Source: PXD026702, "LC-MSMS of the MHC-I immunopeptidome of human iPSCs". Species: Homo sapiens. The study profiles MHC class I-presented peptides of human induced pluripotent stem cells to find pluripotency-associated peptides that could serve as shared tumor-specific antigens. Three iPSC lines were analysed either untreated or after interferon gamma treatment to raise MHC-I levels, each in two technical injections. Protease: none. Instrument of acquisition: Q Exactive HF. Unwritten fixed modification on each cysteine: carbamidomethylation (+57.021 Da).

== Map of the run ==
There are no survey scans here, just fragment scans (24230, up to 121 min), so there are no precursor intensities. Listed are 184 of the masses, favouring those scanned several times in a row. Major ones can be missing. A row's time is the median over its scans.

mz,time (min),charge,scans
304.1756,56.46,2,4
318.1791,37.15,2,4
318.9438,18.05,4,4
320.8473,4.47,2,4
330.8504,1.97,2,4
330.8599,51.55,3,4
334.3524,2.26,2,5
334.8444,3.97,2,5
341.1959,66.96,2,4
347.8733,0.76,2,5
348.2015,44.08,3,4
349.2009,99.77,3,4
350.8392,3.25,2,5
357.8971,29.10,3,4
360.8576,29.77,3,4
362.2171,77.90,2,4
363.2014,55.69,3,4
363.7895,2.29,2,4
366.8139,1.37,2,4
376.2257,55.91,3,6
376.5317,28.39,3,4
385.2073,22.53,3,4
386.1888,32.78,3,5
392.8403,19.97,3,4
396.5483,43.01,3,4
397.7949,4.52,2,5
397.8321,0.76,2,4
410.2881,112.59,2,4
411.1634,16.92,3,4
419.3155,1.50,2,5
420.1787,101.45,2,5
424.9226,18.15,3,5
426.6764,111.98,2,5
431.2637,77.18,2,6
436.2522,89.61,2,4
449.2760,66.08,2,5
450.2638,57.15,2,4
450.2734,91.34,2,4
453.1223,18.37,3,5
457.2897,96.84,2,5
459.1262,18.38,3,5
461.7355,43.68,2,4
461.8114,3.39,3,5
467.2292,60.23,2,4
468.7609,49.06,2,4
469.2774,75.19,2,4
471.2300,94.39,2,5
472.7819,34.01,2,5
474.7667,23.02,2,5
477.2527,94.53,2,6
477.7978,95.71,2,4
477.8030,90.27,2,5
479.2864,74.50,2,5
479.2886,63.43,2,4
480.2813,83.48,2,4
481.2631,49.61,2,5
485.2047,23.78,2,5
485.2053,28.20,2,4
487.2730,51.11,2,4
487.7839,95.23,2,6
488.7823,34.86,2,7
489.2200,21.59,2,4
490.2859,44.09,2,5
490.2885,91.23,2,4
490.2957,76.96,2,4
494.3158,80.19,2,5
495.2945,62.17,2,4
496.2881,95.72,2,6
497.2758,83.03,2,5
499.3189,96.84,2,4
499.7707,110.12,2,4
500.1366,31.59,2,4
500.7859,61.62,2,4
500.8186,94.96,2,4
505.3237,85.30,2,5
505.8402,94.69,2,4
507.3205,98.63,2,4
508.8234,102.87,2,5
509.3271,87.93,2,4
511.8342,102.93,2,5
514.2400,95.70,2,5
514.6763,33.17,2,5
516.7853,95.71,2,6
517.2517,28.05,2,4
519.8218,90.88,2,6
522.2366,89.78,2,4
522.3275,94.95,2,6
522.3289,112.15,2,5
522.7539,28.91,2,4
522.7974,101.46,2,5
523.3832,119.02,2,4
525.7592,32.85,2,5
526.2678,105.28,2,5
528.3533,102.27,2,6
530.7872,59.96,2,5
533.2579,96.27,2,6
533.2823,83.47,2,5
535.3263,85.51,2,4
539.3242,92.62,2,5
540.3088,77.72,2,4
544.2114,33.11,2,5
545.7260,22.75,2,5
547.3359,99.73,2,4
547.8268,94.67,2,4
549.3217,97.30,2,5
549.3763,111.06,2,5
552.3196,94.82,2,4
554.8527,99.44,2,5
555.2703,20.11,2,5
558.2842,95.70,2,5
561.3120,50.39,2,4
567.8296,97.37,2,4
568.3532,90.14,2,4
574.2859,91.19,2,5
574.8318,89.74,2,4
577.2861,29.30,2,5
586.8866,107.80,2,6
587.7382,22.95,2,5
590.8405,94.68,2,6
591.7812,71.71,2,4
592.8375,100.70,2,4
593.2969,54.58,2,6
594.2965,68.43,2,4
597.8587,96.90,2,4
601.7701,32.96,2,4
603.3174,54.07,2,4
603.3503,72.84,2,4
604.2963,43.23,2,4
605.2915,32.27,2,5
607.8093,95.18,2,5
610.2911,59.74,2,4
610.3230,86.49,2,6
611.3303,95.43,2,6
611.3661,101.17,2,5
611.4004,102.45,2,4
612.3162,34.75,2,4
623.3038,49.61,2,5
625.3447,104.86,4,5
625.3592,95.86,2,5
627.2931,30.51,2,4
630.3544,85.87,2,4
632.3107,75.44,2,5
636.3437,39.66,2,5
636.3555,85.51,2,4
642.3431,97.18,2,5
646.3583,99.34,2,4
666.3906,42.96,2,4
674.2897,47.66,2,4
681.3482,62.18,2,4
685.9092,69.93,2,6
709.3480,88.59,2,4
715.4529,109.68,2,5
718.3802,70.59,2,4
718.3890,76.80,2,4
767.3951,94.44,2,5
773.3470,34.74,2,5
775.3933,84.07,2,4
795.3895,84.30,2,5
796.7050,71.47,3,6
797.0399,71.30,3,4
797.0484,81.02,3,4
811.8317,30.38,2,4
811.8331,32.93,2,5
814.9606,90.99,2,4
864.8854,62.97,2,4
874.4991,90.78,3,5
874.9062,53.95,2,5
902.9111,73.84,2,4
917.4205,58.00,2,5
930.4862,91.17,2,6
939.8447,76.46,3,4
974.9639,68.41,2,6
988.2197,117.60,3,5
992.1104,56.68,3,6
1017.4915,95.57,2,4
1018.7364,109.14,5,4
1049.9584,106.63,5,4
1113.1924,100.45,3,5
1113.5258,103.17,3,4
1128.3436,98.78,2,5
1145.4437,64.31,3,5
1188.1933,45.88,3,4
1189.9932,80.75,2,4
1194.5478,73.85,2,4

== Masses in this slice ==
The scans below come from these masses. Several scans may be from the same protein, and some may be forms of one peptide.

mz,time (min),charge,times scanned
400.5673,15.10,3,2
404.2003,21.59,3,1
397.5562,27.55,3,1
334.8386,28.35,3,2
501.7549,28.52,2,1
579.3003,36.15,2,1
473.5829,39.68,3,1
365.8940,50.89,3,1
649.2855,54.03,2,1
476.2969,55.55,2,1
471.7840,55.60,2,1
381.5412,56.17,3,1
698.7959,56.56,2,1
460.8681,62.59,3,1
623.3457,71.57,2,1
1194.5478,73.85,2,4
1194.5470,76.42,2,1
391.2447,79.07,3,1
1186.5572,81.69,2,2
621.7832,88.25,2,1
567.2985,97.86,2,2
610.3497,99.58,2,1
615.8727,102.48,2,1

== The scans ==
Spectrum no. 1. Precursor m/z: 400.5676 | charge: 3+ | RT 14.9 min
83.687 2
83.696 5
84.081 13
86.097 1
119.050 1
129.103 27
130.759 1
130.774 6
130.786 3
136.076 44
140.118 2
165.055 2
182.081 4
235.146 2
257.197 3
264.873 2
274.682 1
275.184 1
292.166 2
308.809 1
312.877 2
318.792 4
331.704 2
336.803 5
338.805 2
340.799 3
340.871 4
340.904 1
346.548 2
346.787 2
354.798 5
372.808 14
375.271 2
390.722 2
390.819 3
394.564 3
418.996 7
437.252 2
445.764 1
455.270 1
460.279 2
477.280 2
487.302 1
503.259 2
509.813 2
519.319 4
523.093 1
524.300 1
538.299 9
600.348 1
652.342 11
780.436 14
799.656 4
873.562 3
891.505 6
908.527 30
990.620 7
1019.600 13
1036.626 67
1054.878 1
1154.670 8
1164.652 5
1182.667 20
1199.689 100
Top candidate: YKKKNTRVY - confident
Explained peaks: 182.081 (y1 +Y); 437.252 (y3 +RV); 538.299 (y4 +T); 652.342 (y5 +N); 780.436 (y6 +K); 390.722 (y6 2+); 908.527 (y7 +K); 1036.626 (y8 +K); 292.166 (b2 +YK); 274.682 (b4 2+ +KK); 331.704 (b5 2+ +N); 460.279 (b7 2+ +TR); 509.813 (b8 2+ +V); 891.505 (y7-NH3); 445.764 (y7-H2O 2+); 1019.600 (y8-NH3); 394.564 (p-H2O 3+); 600.348 (p 2+); 1199.689 (p); 257.197 (int KK); 84.081 (imm(K-NH3)); 136.076 (imm(Y))

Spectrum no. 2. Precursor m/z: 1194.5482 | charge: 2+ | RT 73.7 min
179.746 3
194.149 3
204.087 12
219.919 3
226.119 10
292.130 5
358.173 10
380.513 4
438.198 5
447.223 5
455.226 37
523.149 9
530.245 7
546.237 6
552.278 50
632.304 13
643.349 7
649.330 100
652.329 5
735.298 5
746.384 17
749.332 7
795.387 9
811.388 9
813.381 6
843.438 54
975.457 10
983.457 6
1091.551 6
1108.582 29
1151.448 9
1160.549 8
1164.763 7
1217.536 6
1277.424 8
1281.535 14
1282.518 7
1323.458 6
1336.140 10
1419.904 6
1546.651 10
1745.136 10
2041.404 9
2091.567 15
Top candidate: MGMGVAGMPPFGM[+15.9949]PPAPPPPPPQN - probable
Explained peaks: 358.173 (y3 +PQN); 455.226 (y4 +P); 552.278 (y5 +P); 649.330 (y6 +P); 746.384 (y7 +P); 843.438 (y8 +P); 1108.582 (y11 +PPA); 735.298 (b8); 438.198 (y4-NH3); 632.304 (y6-NH3); 1091.551 (y11-NH3); 226.119 (int PQ); 546.237 (int PPFGM[+15.9949])

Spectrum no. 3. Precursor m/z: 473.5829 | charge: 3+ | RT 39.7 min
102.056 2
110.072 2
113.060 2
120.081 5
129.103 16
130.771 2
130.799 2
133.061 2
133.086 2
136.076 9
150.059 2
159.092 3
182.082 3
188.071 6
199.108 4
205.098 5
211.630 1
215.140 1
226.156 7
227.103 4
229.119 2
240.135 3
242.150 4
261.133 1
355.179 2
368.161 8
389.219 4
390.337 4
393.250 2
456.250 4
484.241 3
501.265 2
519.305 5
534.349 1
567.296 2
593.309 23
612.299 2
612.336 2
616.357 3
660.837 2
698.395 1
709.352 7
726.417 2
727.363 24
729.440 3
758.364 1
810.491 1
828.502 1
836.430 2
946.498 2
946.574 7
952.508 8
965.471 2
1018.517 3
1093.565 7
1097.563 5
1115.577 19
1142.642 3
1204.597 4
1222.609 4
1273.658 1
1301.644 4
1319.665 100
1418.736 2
Top candidate: VPEKEKDPKYW - confident
Explained peaks: 205.098 (y1 +W); 368.161 (y2 +Y); 593.309 (y4 +PK); 836.430 (y6 +KD); 965.471 (y7 +E); 1093.565 (y8 +K); 1222.609 (y9 +E); 1319.665 (y10 +P); 1204.597 (y9-H2O); 1301.644 (y10-H2O); 1418.736 (p); 199.108 (int PE-CO); 226.156 (int PK); 227.103 (int PE); 389.219 (int PKY); 484.241 (int PEKE); 501.265 (int KEKD); 612.336 (int PEKEK); 727.363 (int PEKEKD); 102.056 (imm(E)); 136.076 (imm(Y)); 159.092 (imm(W))

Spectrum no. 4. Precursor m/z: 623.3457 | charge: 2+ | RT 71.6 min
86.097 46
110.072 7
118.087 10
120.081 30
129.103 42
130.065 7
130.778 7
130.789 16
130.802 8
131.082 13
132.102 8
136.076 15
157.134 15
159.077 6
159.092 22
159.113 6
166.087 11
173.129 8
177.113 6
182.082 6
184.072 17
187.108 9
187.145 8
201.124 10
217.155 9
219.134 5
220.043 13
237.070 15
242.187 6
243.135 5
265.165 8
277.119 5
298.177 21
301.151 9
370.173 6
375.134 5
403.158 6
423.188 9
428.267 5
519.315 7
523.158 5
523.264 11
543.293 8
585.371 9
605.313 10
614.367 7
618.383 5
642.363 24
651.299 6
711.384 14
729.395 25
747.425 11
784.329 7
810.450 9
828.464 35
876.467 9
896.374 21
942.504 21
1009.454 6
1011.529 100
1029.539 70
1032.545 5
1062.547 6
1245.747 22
Top candidate: KIWDVSVNSVV - confident
Explained peaks: 118.087 (y1 +V); 217.155 (y2 +V); 242.187 (b2 +KI); 428.267 (b3 +W); 543.293 (b4 +D); 642.363 (b5 +V); 729.395 (b6 +S); 828.464 (b7 +V); 942.504 (b8 +N); 1029.539 (b9 +S); 711.384 (b6-H2O); 810.450 (b7-H2O); 1011.529 (b9-H2O); 614.367 (a5); 159.113 (int VS-CO); 187.108 (int VS); 301.151 (int SVN); 86.097 (imm(L/I)); 159.092 (imm(W))

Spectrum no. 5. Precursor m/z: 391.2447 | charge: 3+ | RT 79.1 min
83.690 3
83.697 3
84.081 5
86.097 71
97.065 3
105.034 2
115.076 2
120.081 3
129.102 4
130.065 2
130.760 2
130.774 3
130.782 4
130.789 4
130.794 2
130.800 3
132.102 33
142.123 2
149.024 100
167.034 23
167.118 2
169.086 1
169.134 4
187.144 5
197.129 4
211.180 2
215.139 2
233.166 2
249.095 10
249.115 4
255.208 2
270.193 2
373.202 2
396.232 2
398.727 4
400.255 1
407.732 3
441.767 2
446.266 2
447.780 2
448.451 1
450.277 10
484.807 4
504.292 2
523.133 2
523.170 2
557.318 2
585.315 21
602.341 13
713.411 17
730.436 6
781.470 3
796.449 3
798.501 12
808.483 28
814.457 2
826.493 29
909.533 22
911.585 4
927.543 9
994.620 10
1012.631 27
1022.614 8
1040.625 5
Top candidate: RLWEKLTLL - confident
Explained peaks: 132.102 (y1 +L); 270.193 (b2 +RL); 585.315 (b4 +WE); 713.411 (b5 +K); 826.493 (b6 +L); 927.543 (b7 +T); 1040.625 (b8 +L); 808.483 (b6-H2O); 909.533 (b7-H2O); 1022.614 (b8-H2O); 557.318 (a4); 798.501 (a6); 1012.631 (a8); 187.144 (int LT-CO); 197.129 (int LT-H2O); 215.139 (int LT); 84.081 (imm(K-NH3)); 86.097 (imm(L/I))

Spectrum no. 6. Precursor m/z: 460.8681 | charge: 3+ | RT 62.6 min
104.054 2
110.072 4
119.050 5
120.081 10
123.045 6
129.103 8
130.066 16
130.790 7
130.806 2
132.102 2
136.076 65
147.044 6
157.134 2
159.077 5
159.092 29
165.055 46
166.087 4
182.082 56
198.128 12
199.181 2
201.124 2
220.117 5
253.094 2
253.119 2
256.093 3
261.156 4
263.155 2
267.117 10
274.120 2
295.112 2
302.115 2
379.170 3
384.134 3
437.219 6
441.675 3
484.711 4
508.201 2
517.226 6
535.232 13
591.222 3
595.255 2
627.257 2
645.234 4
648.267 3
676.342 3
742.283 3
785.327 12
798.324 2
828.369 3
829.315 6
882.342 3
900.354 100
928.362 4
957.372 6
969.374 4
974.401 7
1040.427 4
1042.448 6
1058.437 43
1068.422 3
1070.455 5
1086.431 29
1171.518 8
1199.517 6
Top candidate: ASDKDMHDWLY - confident
Explained peaks: 182.082 (y1 +Y); 159.077 (b2 +AS); 517.226 (b5 +DKD); 648.267 (b6 +M); 785.327 (b7 +H); 900.354 (b8 +D); 1086.431 (b9 +W); 1199.517 (b10 +L); 256.093 (b3-H2O); 882.342 (b8-H2O); 441.675 (b8-H2O 2+); 1068.422 (b9-H2O); 1058.437 (a9); 1171.518 (a10); 253.094 (int HD); 274.120 (int DW-CO); 302.115 (int DW); 384.134 (int DMH); 104.054 (imm(M)); 110.072 (imm(H)); 136.076 (imm(Y)); 159.092 (imm(W))

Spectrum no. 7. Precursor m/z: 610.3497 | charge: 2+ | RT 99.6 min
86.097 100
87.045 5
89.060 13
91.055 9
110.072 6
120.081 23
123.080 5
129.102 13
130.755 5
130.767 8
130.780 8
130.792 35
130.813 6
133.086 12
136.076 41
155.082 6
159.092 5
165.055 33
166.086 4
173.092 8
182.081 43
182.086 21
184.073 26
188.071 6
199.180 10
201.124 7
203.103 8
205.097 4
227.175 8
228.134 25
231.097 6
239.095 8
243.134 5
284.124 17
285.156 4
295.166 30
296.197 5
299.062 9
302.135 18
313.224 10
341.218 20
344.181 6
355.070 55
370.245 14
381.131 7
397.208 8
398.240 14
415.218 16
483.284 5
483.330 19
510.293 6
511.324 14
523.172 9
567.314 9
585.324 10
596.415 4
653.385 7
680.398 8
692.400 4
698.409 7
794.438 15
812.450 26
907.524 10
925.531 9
Top candidate: ATELLGLGGLLY - confident
Explained peaks: 182.081 (y1 +Y); 295.166 (y2 +L); 692.400 (y7); 173.092 (b2 +AT); 302.135 (b3 +E); 415.218 (b4 +L); 585.324 (b6 +LG); 698.409 (b7 +L); 812.450 (b9 +GG); 925.531 (b10 +L); 155.082 (b2-H2O); 284.124 (b3-H2O); 397.208 (b4-H2O); 510.293 (b5-H2O); 567.314 (b6-H2O); 680.398 (b7-H2O); 794.438 (b9-H2O); 907.524 (b10-H2O); 199.180 (int LL-CO); 203.103 (int TE-CO); 227.175 (int LL); 228.134 (int GLG); 231.097 (int TE); 243.134 (int EL); 285.156 (int GLGG); 341.218 (int LGLG); 344.181 (int TEL); 86.097 (imm(L/I)); 136.076 (imm(Y))

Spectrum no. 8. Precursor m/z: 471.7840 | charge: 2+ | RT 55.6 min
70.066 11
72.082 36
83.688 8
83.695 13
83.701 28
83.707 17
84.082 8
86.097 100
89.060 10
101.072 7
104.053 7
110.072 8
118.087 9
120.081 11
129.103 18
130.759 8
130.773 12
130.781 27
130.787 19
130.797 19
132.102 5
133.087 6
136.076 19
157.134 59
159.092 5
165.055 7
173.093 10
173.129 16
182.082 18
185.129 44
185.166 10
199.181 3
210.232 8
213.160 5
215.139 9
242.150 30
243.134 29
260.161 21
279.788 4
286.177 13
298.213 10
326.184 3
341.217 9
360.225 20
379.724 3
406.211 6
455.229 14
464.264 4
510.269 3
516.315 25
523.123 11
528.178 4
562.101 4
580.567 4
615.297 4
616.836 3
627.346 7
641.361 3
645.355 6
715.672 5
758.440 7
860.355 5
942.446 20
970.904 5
Top candidate: ALLEGVKNV - confident
Explained peaks: 118.087 (y1 +V); 360.225 (y3 +KN); 516.315 (y5 +GV); 645.355 (y6 +E); 758.440 (y7 +L); 379.724 (y7 2+); 185.129 (b2 +AL); 298.213 (b3 +L); 627.346 (y6-H2O); 157.134 (a2); 72.082 (imm(V)); 84.082 (imm(K-NH3)); 86.097 (imm(L/I))

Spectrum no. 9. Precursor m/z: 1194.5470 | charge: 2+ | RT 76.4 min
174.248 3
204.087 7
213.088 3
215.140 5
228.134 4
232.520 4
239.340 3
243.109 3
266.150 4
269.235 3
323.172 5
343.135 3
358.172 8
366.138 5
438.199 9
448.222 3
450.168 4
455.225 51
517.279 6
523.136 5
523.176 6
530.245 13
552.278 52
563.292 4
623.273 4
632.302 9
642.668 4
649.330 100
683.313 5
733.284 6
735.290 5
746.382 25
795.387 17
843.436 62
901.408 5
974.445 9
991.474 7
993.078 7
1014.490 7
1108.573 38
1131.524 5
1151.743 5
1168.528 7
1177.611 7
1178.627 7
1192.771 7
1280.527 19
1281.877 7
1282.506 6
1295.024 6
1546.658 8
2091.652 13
Top candidate: MGMGVAGMPPFGM[+15.9949]PPAPPPPPPQN - possible; alternatively MGMGVAGM[+15.9949]PPFGMPPAPPPPPPQN - unlikely; alternatively MGM[+15.9949]GVAGMPPFGMPPAPPPPPPQN - unlikely
Explained peaks for the leading candidate: 358.172 (y3 +PQN); 455.225 (y4 +P); 552.278 (y5 +P); 649.330 (y6 +P); 746.382 (y7 +P); 843.436 (y8 +P); 1108.573 (y11 +PPA); 1280.527 (b13); 243.109 (y2-H2O); 438.199 (y4-NH3); 632.302 (y6-NH3); 228.134 (int GVA); 266.150 (int PPA); 323.172 (int PPQ); 517.279 (int PPPPQ)

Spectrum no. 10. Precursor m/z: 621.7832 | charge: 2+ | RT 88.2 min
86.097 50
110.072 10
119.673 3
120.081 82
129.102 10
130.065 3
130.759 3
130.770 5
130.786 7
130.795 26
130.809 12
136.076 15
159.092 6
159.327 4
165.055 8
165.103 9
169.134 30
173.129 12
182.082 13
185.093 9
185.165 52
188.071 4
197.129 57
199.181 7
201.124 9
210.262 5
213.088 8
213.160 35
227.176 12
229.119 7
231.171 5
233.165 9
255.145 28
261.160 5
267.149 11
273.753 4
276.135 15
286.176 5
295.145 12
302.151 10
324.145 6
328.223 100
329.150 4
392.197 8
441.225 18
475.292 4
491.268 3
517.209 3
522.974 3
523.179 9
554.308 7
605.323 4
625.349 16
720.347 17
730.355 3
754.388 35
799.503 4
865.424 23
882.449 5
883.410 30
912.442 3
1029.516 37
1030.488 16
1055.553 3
Top candidate: DPFYDRFPW - confident
Explained peaks: 302.151 (y2 +PW); 605.323 (y4 +RF); 720.347 (y5 +D); 883.410 (y6 +Y); 1030.488 (y7 +F); 213.088 (b2 +DP); 185.093 (a2); 120.081 (imm(F)); 136.076 (imm(Y)); 159.092 (imm(W))
Probable second peptide in the scan: VLFQEALWHV (2+), giving 213.160 (b2); 255.145 (y2); 441.225 (y3); 554.308 (y4); 625.349 (y5); 754.388 (y6); 882.449 (y7); 1029.516 (y8)

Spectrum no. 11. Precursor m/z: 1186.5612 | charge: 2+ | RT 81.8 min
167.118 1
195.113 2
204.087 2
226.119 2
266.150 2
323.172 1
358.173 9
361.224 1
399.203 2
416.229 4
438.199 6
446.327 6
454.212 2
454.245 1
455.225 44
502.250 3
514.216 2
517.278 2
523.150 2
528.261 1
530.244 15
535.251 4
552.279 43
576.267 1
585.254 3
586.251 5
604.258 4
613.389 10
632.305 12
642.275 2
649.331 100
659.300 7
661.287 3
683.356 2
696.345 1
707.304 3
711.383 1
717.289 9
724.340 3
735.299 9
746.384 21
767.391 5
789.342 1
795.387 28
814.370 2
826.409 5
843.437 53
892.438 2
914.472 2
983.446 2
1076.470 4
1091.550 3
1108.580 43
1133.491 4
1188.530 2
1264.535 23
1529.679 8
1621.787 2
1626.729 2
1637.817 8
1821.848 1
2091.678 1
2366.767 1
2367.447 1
Against scan 2, the neutral mass is about 15.97 Da lighter. The peaks in common include that scan's b8, y3, y4, y5, y6, y7, y8 and y11.
Top candidate: MGMGVAGMPPFGMPPAPPPPPPQN - confident
Explained peaks: 358.173 (y3 +PQN); 455.225 (y4 +P); 552.279 (y5 +P); 649.331 (y6 +P); 746.384 (y7 +P); 843.437 (y8 +P); 914.472 (y9 +A); 1108.580 (y11 +PP); 1637.817 (y16); 604.258 (b7); 735.299 (b8 +M); 1076.470 (b11 +PPF); 1133.491 (b12 +G); 1264.535 (b13 +M); 1529.679 (b16 +PPA); 1626.729 (b17 +P); 438.199 (y4-NH3); 535.251 (y5-NH3); 632.305 (y6-NH3); 826.409 (y8-NH3); 1091.550 (y11-NH3); 586.251 (b7-H2O); 717.289 (b8-H2O); 576.267 (a7); 707.304 (a8); 167.118 (int PP-CO); 195.113 (int PP); 226.119 (int PQ); 266.150 (int PPA); 323.172 (int PPQ); 399.203 (int PPFG); 517.278 (int PPPPQ); 530.244 (int PPFGM)

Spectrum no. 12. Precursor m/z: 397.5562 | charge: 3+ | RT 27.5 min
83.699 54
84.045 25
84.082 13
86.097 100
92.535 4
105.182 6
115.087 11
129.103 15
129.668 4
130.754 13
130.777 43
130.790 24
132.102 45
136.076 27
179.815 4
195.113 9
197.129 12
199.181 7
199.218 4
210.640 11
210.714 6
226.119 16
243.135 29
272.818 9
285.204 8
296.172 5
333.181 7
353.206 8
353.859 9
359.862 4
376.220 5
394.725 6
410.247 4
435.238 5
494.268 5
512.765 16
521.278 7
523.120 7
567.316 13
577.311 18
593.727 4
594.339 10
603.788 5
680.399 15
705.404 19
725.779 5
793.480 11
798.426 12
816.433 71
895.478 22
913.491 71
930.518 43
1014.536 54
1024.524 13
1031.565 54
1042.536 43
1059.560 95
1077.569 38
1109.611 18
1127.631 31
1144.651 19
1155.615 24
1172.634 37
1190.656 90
Top candidate: RKYEKPQEL - confident
Explained peaks: 132.102 (y1 +L); 285.204 (b2 +RK); 577.311 (b4 +YE); 705.404 (b5 +K); 353.206 (b5 2+); 930.518 (b7 +PQ); 1059.560 (b8 +E); 243.135 (y2-H2O); 913.491 (b7-NH3); 1042.536 (b8-NH3); 521.278 (b8-H2O 2+); 1031.565 (a8); 1190.656 (p); 84.045 (imm(E-H2O)); 84.082 (imm(K-NH3)); 86.097 (imm(L/I)); 136.076 (imm(Y))

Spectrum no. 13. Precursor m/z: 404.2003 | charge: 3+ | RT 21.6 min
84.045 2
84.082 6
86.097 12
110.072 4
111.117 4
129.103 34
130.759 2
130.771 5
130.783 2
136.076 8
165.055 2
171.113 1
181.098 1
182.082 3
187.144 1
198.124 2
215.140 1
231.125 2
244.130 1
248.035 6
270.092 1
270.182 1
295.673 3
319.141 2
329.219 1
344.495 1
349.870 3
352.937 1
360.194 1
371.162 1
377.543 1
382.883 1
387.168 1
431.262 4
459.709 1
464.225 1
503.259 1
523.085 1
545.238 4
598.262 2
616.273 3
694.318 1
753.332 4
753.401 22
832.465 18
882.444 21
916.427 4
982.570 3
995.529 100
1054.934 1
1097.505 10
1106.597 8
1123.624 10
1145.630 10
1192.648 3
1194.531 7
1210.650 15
Top candidate: LTDKHAPEHY - probable
Explained peaks: 182.082 (y1 +Y); 319.141 (y2 +H); 545.238 (y4 +PE); 616.273 (y5 +A); 753.332 (y6 +H); 1097.505 (y9 +TDK); 215.140 (b2 +LT); 598.262 (y5-H2O); 187.144 (a2); 84.045 (imm(E-H2O)); 84.082 (imm(K-NH3)); 86.097 (imm(L/I)); 110.072 (imm(H)); 136.076 (imm(Y))

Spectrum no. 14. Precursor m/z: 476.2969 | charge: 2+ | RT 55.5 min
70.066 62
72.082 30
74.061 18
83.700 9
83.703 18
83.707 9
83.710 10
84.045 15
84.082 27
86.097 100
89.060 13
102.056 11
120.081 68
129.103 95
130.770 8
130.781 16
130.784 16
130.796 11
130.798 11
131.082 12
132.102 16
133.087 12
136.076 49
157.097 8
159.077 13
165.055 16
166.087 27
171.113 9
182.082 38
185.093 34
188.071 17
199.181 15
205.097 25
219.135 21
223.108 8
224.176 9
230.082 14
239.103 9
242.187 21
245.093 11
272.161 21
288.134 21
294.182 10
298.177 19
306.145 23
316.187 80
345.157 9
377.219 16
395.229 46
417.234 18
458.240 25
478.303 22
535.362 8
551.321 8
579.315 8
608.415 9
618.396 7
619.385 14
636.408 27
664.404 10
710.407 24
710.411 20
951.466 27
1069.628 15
Top candidate: KIPPVTPSI - confident
Explained peaks: 132.102 (y1 +I); 219.135 (y2 +S); 316.187 (y3 +P); 417.234 (y4 +T); 710.407 (y7 +PPV); 242.187 (b2 +KI); 535.362 (b5 +PPV); 636.408 (b6 +T); 298.177 (y3-H2O); 224.176 (b2-H2O); 618.396 (b6-H2O); 619.385 (b6-NH3); 608.415 (a6); 294.182 (int PPV); 395.229 (int PPVT); 579.315 (int PPVTPS); 70.066 (imm(P)); 72.082 (imm(V)); 74.061 (imm(T)); 84.082 (imm(K-NH3)); 86.097 (imm(L/I))

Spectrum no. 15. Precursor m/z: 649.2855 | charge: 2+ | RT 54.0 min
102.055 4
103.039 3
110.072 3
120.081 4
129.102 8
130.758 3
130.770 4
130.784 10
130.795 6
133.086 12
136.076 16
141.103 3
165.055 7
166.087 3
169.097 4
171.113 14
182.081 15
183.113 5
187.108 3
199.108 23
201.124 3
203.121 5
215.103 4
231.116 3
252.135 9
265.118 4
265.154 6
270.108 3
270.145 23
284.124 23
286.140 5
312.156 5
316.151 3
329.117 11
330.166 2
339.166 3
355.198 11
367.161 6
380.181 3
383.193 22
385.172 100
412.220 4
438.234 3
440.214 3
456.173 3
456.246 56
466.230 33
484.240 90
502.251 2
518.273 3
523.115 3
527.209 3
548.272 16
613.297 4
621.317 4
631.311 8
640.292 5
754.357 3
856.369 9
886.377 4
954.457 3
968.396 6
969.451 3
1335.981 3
Top candidate: LSEPGDGEALM[+15.9949]Y - confident
Explained peaks: 182.081 (y1 +Y); 329.117 (y2 +M[+15.9949]); 968.396 (y9); 201.124 (b2 +LS); 330.166 (b3 +E); 484.240 (b5 +PG); 856.369 (b9); 969.451 (b10 +L); 265.118 (y2-CH4SO); 183.113 (b2-H2O); 312.156 (b3-H2O); 466.230 (b5-H2O); 456.246 (a5); 270.108 (int PGD); 284.124 (int EPG); 456.173 (int PGDGE); 527.209 (int PGDGEA); 102.055 (imm(E)); 136.076 (imm(Y))

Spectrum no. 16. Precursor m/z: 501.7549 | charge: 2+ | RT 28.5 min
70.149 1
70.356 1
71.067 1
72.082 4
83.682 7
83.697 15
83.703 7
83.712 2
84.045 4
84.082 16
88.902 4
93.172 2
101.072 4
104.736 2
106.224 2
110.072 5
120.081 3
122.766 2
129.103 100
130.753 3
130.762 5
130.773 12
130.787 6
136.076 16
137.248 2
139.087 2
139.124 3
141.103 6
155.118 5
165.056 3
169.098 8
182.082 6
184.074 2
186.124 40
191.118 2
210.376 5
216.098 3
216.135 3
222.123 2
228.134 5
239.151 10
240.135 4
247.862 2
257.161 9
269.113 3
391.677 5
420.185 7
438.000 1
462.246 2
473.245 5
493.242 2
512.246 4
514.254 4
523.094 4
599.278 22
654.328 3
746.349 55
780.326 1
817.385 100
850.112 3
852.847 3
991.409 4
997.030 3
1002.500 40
Top candidate: GKAFSRSSY - confident
Explained peaks: 182.082 (y1 +Y); 269.113 (y2 +S); 512.246 (y4 +RS); 599.278 (y5 +S); 746.349 (y6 +F); 817.385 (y7 +A); 473.245 (y8 2+ +K); 186.124 (b2 +GK); 257.161 (b3 +A); 169.098 (b2-NH3); 239.151 (b3-H2O); 240.135 (b3-NH3); 493.242 (p-NH3 2+); 1002.500 (p); 462.246 (int AFSR); 84.082 (imm(K-NH3)); 120.081 (imm(F)); 136.076 (imm(Y))

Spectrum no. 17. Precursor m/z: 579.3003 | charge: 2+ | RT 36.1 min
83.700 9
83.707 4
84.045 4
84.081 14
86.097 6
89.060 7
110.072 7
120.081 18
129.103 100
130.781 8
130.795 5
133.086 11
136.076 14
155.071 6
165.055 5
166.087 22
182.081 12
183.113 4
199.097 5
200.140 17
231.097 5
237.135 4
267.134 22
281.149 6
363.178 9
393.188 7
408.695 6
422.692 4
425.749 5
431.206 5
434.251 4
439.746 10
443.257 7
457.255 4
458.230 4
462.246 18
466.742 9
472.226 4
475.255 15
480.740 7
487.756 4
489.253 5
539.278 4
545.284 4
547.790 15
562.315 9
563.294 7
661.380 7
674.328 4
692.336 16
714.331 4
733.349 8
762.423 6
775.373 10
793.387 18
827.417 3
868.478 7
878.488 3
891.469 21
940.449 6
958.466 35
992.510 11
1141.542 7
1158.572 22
Top candidate: AKPQHVTETF - confident
Explained peaks: 166.087 (y1 +F); 267.134 (y2 +T); 733.349 (y6); 431.206 (y7 2+ +Q); 958.466 (y8 +P); 200.140 (b2 +AK); 562.315 (b5 +PQH); 661.380 (b6 +V); 762.423 (b7 +T); 891.469 (b8 +E); 992.510 (b9 +T); 422.692 (y7-NH3 2+); 940.449 (y8-H2O); 183.113 (b2-NH3); 545.284 (b5-NH3); 487.756 (b9-H2O 2+); 363.178 (int PQH); 462.246 (int PQHV); 563.294 (int PQHVT); 692.336 (int PQHVTE); 84.045 (imm(E-H2O)); 84.081 (imm(K-NH3)); 110.072 (imm(H)); 120.081 (imm(F))

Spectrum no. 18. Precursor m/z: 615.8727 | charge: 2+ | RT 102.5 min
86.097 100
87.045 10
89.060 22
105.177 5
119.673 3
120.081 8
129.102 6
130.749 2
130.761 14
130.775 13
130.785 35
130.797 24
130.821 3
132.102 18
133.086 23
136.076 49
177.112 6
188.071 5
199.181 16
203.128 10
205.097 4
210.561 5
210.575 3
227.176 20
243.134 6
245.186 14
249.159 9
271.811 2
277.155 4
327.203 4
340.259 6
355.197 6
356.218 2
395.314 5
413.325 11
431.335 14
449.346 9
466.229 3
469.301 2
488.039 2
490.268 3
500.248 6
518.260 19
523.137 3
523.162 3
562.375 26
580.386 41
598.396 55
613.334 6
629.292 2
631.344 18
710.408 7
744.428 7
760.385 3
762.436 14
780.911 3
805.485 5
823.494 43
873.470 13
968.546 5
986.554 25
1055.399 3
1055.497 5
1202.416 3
Top candidate: LLLEPGSLYIL - confident
Explained peaks: 132.102 (y1 +L); 245.186 (y2 +I); 762.436 (y7); 227.176 (b2 +LL); 340.259 (b3 +L); 469.301 (b4 +E); 710.408 (b7 +PGS); 823.494 (b8 +L); 986.554 (b9 +Y); 744.428 (y7-H2O); 873.470 (y8-H2O); 805.485 (b8-H2O); 968.546 (b9-H2O); 199.181 (a2); 243.134 (int LE); 249.159 (int LY-CO); 277.155 (int LY); 355.197 (int PGSL); 356.218 (int LLE); 518.260 (int PGSLY); 631.344 (int PGSLYI); 86.097 (imm(L/I)); 136.076 (imm(Y))

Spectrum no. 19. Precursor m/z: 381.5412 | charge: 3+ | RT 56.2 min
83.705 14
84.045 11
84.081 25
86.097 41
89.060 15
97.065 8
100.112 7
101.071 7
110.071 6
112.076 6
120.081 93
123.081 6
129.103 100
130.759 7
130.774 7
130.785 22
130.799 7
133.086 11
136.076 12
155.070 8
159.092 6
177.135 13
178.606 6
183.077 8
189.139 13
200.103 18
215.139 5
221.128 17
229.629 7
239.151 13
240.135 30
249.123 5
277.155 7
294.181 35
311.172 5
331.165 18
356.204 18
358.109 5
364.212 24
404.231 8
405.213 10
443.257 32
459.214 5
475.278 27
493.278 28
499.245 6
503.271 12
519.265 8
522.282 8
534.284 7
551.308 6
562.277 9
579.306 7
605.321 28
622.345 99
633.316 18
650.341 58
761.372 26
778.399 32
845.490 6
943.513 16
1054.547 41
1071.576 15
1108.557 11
Top candidate: AQRFFAQKF - confident
Explained peaks: 294.181 (y2 +KF); 493.278 (y4 +AQ); 943.513 (y7 +RFF); 1071.576 (y8 +Q); 200.103 (b2 +AQ); 356.204 (b3 +R); 178.606 (b3 2+); 503.271 (b4 +F); 650.341 (b5 +F); 277.155 (y2-NH3); 404.231 (y3-H2O); 405.213 (y3-NH3); 1054.547 (y8-NH3); 183.077 (b2-NH3); 633.316 (b5-NH3); 475.278 (a4); 622.345 (a5); 522.282 (int RFFA); 579.306 (int QRFF); 84.045 (imm(Q-NH3)); 84.081 (imm(K-NH3)); 101.071 (imm(Q)); 120.081 (imm(F))

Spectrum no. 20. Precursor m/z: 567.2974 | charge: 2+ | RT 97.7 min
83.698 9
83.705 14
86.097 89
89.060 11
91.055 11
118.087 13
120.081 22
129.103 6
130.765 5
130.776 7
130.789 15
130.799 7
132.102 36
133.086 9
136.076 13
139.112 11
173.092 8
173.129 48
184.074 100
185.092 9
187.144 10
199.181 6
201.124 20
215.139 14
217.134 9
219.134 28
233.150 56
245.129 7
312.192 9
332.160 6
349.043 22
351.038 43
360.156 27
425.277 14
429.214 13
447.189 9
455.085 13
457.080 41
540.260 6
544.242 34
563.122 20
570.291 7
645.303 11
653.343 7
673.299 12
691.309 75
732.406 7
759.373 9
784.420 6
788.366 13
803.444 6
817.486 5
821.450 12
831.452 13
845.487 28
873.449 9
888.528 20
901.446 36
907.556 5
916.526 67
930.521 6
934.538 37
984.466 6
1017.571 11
Top candidate: FPSPFDPLTL - confident
Explained peaks: 132.102 (y1 +L); 233.150 (y2 +T); 245.129 (b2 +FP); 332.160 (b3 +S); 429.214 (b4 +P); 691.309 (b6 +FD); 788.366 (b7 +P); 901.446 (b8 +L); 215.139 (y2-H2O); 425.277 (y4-H2O); 784.420 (y7-H2O); 673.299 (b6-H2O); 217.134 (a2); 873.449 (a8); 312.192 (int PLT); 360.156 (int PFD); 447.189 (int SPFD); 544.242 (int PSPFD); 570.291 (int PFDPL); 86.097 (imm(L/I)); 120.081 (imm(F))
Probable second peptide in the scan: SLLDRFLATV (2+), giving 118.087 (y1); 201.124 (b2); 219.134 (y2); 732.406 (b6); 821.450 (y7); 845.487 (b7); 916.526 (b8); 934.538 (y8); 1017.571 (b9)

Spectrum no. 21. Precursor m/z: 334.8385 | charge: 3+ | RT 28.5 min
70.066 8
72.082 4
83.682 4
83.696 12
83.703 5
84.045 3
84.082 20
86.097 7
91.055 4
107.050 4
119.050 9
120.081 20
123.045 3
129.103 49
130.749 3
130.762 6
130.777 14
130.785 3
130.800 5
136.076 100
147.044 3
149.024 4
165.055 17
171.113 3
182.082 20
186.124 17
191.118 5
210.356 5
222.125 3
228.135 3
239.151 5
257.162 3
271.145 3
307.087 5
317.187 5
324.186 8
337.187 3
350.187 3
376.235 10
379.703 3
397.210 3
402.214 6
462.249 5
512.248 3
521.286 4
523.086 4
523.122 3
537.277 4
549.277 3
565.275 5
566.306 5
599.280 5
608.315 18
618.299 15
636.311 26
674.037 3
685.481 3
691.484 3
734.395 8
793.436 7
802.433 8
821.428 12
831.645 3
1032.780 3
Same neutral mass as scan 16, at another charge and at about the same time. Shared peaks include that scan's b2, b3, y1, y4 and y5.
Top candidate: GKAFSRSSY - confident
Explained peaks: 182.082 (y1 +Y); 512.248 (y4 +RSS); 599.280 (y5 +S); 186.124 (b2 +GK); 257.162 (b3 +A); 324.186 (b6 2+ +FSR); 734.395 (b7 +S); 821.428 (b8 +S); 239.151 (b3-H2O); 402.214 (b8-H2O 2+); 793.436 (a8); 462.249 (int AFSR); 84.082 (imm(K-NH3)); 120.081 (imm(F)); 136.076 (imm(Y))

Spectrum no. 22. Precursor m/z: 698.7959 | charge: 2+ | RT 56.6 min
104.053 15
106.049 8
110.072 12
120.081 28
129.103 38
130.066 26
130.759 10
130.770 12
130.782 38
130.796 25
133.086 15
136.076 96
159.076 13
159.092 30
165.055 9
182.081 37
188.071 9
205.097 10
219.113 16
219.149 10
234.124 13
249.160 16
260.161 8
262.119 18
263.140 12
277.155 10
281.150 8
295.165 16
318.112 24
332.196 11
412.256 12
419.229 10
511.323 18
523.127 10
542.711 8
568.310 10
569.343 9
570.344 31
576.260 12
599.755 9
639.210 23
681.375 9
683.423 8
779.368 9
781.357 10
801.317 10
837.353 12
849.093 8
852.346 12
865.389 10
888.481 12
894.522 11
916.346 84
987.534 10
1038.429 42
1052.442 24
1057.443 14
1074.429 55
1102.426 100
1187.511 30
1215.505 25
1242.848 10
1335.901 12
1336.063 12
Against scan 6, the neutral mass is about 15.99 Da heavier. Recurring here: that scan's b2 and y1. Moved by the same mass: that scan's b7 to 801.317, b8 to 916.346, b9 to 1102.426, b10 to 1215.505.
Top candidate: ASDKDM[+15.9949]HDWLY - confident
Explained peaks: 182.081 (y1 +Y); 295.165 (y2 +L); 159.076 (b2 +AS); 801.317 (b7); 916.346 (b8 +D); 1102.426 (b9 +W); 1215.505 (b10 +L); 277.155 (y2-H2O); 852.346 (b8-CH4SO); 1038.429 (b9-CH4SO); 542.711 (b9-H2O 2+); 1074.429 (a9); 1187.511 (a10); 104.053 (imm(M)); 110.072 (imm(H)); 136.076 (imm(Y)); 159.092 (imm(W))

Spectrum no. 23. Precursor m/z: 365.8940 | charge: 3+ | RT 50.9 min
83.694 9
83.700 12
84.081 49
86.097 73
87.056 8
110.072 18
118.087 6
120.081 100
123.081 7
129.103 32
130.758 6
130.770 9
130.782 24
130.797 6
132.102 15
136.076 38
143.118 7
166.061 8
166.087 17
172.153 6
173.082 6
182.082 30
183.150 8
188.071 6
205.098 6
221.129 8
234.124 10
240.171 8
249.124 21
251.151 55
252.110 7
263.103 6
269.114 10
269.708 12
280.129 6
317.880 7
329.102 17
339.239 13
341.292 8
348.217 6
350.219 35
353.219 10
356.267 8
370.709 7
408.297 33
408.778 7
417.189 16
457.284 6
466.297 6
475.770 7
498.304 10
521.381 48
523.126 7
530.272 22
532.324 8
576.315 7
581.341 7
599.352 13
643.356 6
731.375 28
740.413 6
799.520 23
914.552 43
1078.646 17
Top candidate: KKVPLLHNF - confident
Explained peaks: 166.087 (y1 +F); 280.129 (y2 +N); 417.189 (y3 +H); 530.272 (y4 +L); 643.356 (y5 +L); 740.413 (y6 +P); 370.709 (y6 2+); 129.103 (b2 2+ +KK); 356.267 (b3 +V); 408.778 (b7 2+); 263.103 (y2-NH3); 240.171 (b2-NH3); 339.239 (b3-NH3); 799.520 (b7-NH3); 457.284 (b8-NH3 2+); 84.081 (imm(K-NH3)); 86.097 (imm(L/I)); 87.056 (imm(N)); 110.072 (imm(H)); 120.081 (imm(F))

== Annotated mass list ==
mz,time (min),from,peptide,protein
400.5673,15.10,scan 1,YKKKNTRVY,ZMYM3
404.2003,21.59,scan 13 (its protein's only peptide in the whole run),LTDKHAPEHY,ECEL1 (rests on one peptide)
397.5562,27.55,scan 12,RKYEKPQEL,KDM2B
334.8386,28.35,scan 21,GKAFSRSSY,ZNF627 (or a close relative)
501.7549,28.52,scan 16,GKAFSRSSY,ZNF627 (or a close relative)
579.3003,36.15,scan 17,AKPQHVTETF,TRAF4
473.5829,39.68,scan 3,VPEKEKDPKYW,ALPL
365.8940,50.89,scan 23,KKVPLLHNF,FDFT1
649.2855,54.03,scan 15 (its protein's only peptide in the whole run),LSEPGDGEALM[+15.9949]Y,CREB3L2 (rests on one peptide)
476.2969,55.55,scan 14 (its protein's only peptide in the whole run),KIPPVTPSI,ARRDC4 (rests on one peptide)
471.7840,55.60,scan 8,ALLEGVKNV,KDM2B
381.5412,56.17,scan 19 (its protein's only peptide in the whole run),AQRFFAQKF,DENR (rests on one peptide)
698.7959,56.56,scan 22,ASDKDM[+15.9949]HDWLY,KIF1A
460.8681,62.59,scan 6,ASDKDMHDWLY,KIF1A
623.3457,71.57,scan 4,KIWDVSVNSVV,WDR1
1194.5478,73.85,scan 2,MGMGVAGMPPFGM[+15.9949]PPAPPPPPPQN,SF1
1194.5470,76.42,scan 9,MGMGVAGMPPFGM[+15.9949]PPAPPPPPPQN (site uncertain),SF1
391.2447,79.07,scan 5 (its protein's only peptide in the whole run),RLWEKLTLL,MTRFR (rests on one peptide)
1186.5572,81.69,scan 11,MGMGVAGMPPFGMPPAPPPPPPQN,SF1
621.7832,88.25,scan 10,DPFYDRFPW,KIF1A
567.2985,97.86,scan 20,FPSPFDPLTL,ZMYM3
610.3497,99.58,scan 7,ATELLGLGGLLY,ZMYM3
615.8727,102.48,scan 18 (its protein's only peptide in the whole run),LLLEPGSLYIL,ALKBH7 (rests on one peptide)

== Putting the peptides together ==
- Scans 1, 7 and 20: 3 peptides of Zinc finger MYM-type protein 3 (ZMYM3, Q14202). These scans cover residues 6-15, 76-87 and 488-496 of its 1370 residues.
- Scans 6, 10 and 22: 2 peptides of Kinesin-like protein KIF1A (KIF1A, Q12756). These scans cover residues 838-846 and 1656-1666 of its 1690 residues.
- Scans 8 and 12: 2 peptides of Lysine-specific demethylase 2B (KDM2B, Q8NHM5). These scans cover residues 543-551 and 804-812 of its 1336 residues.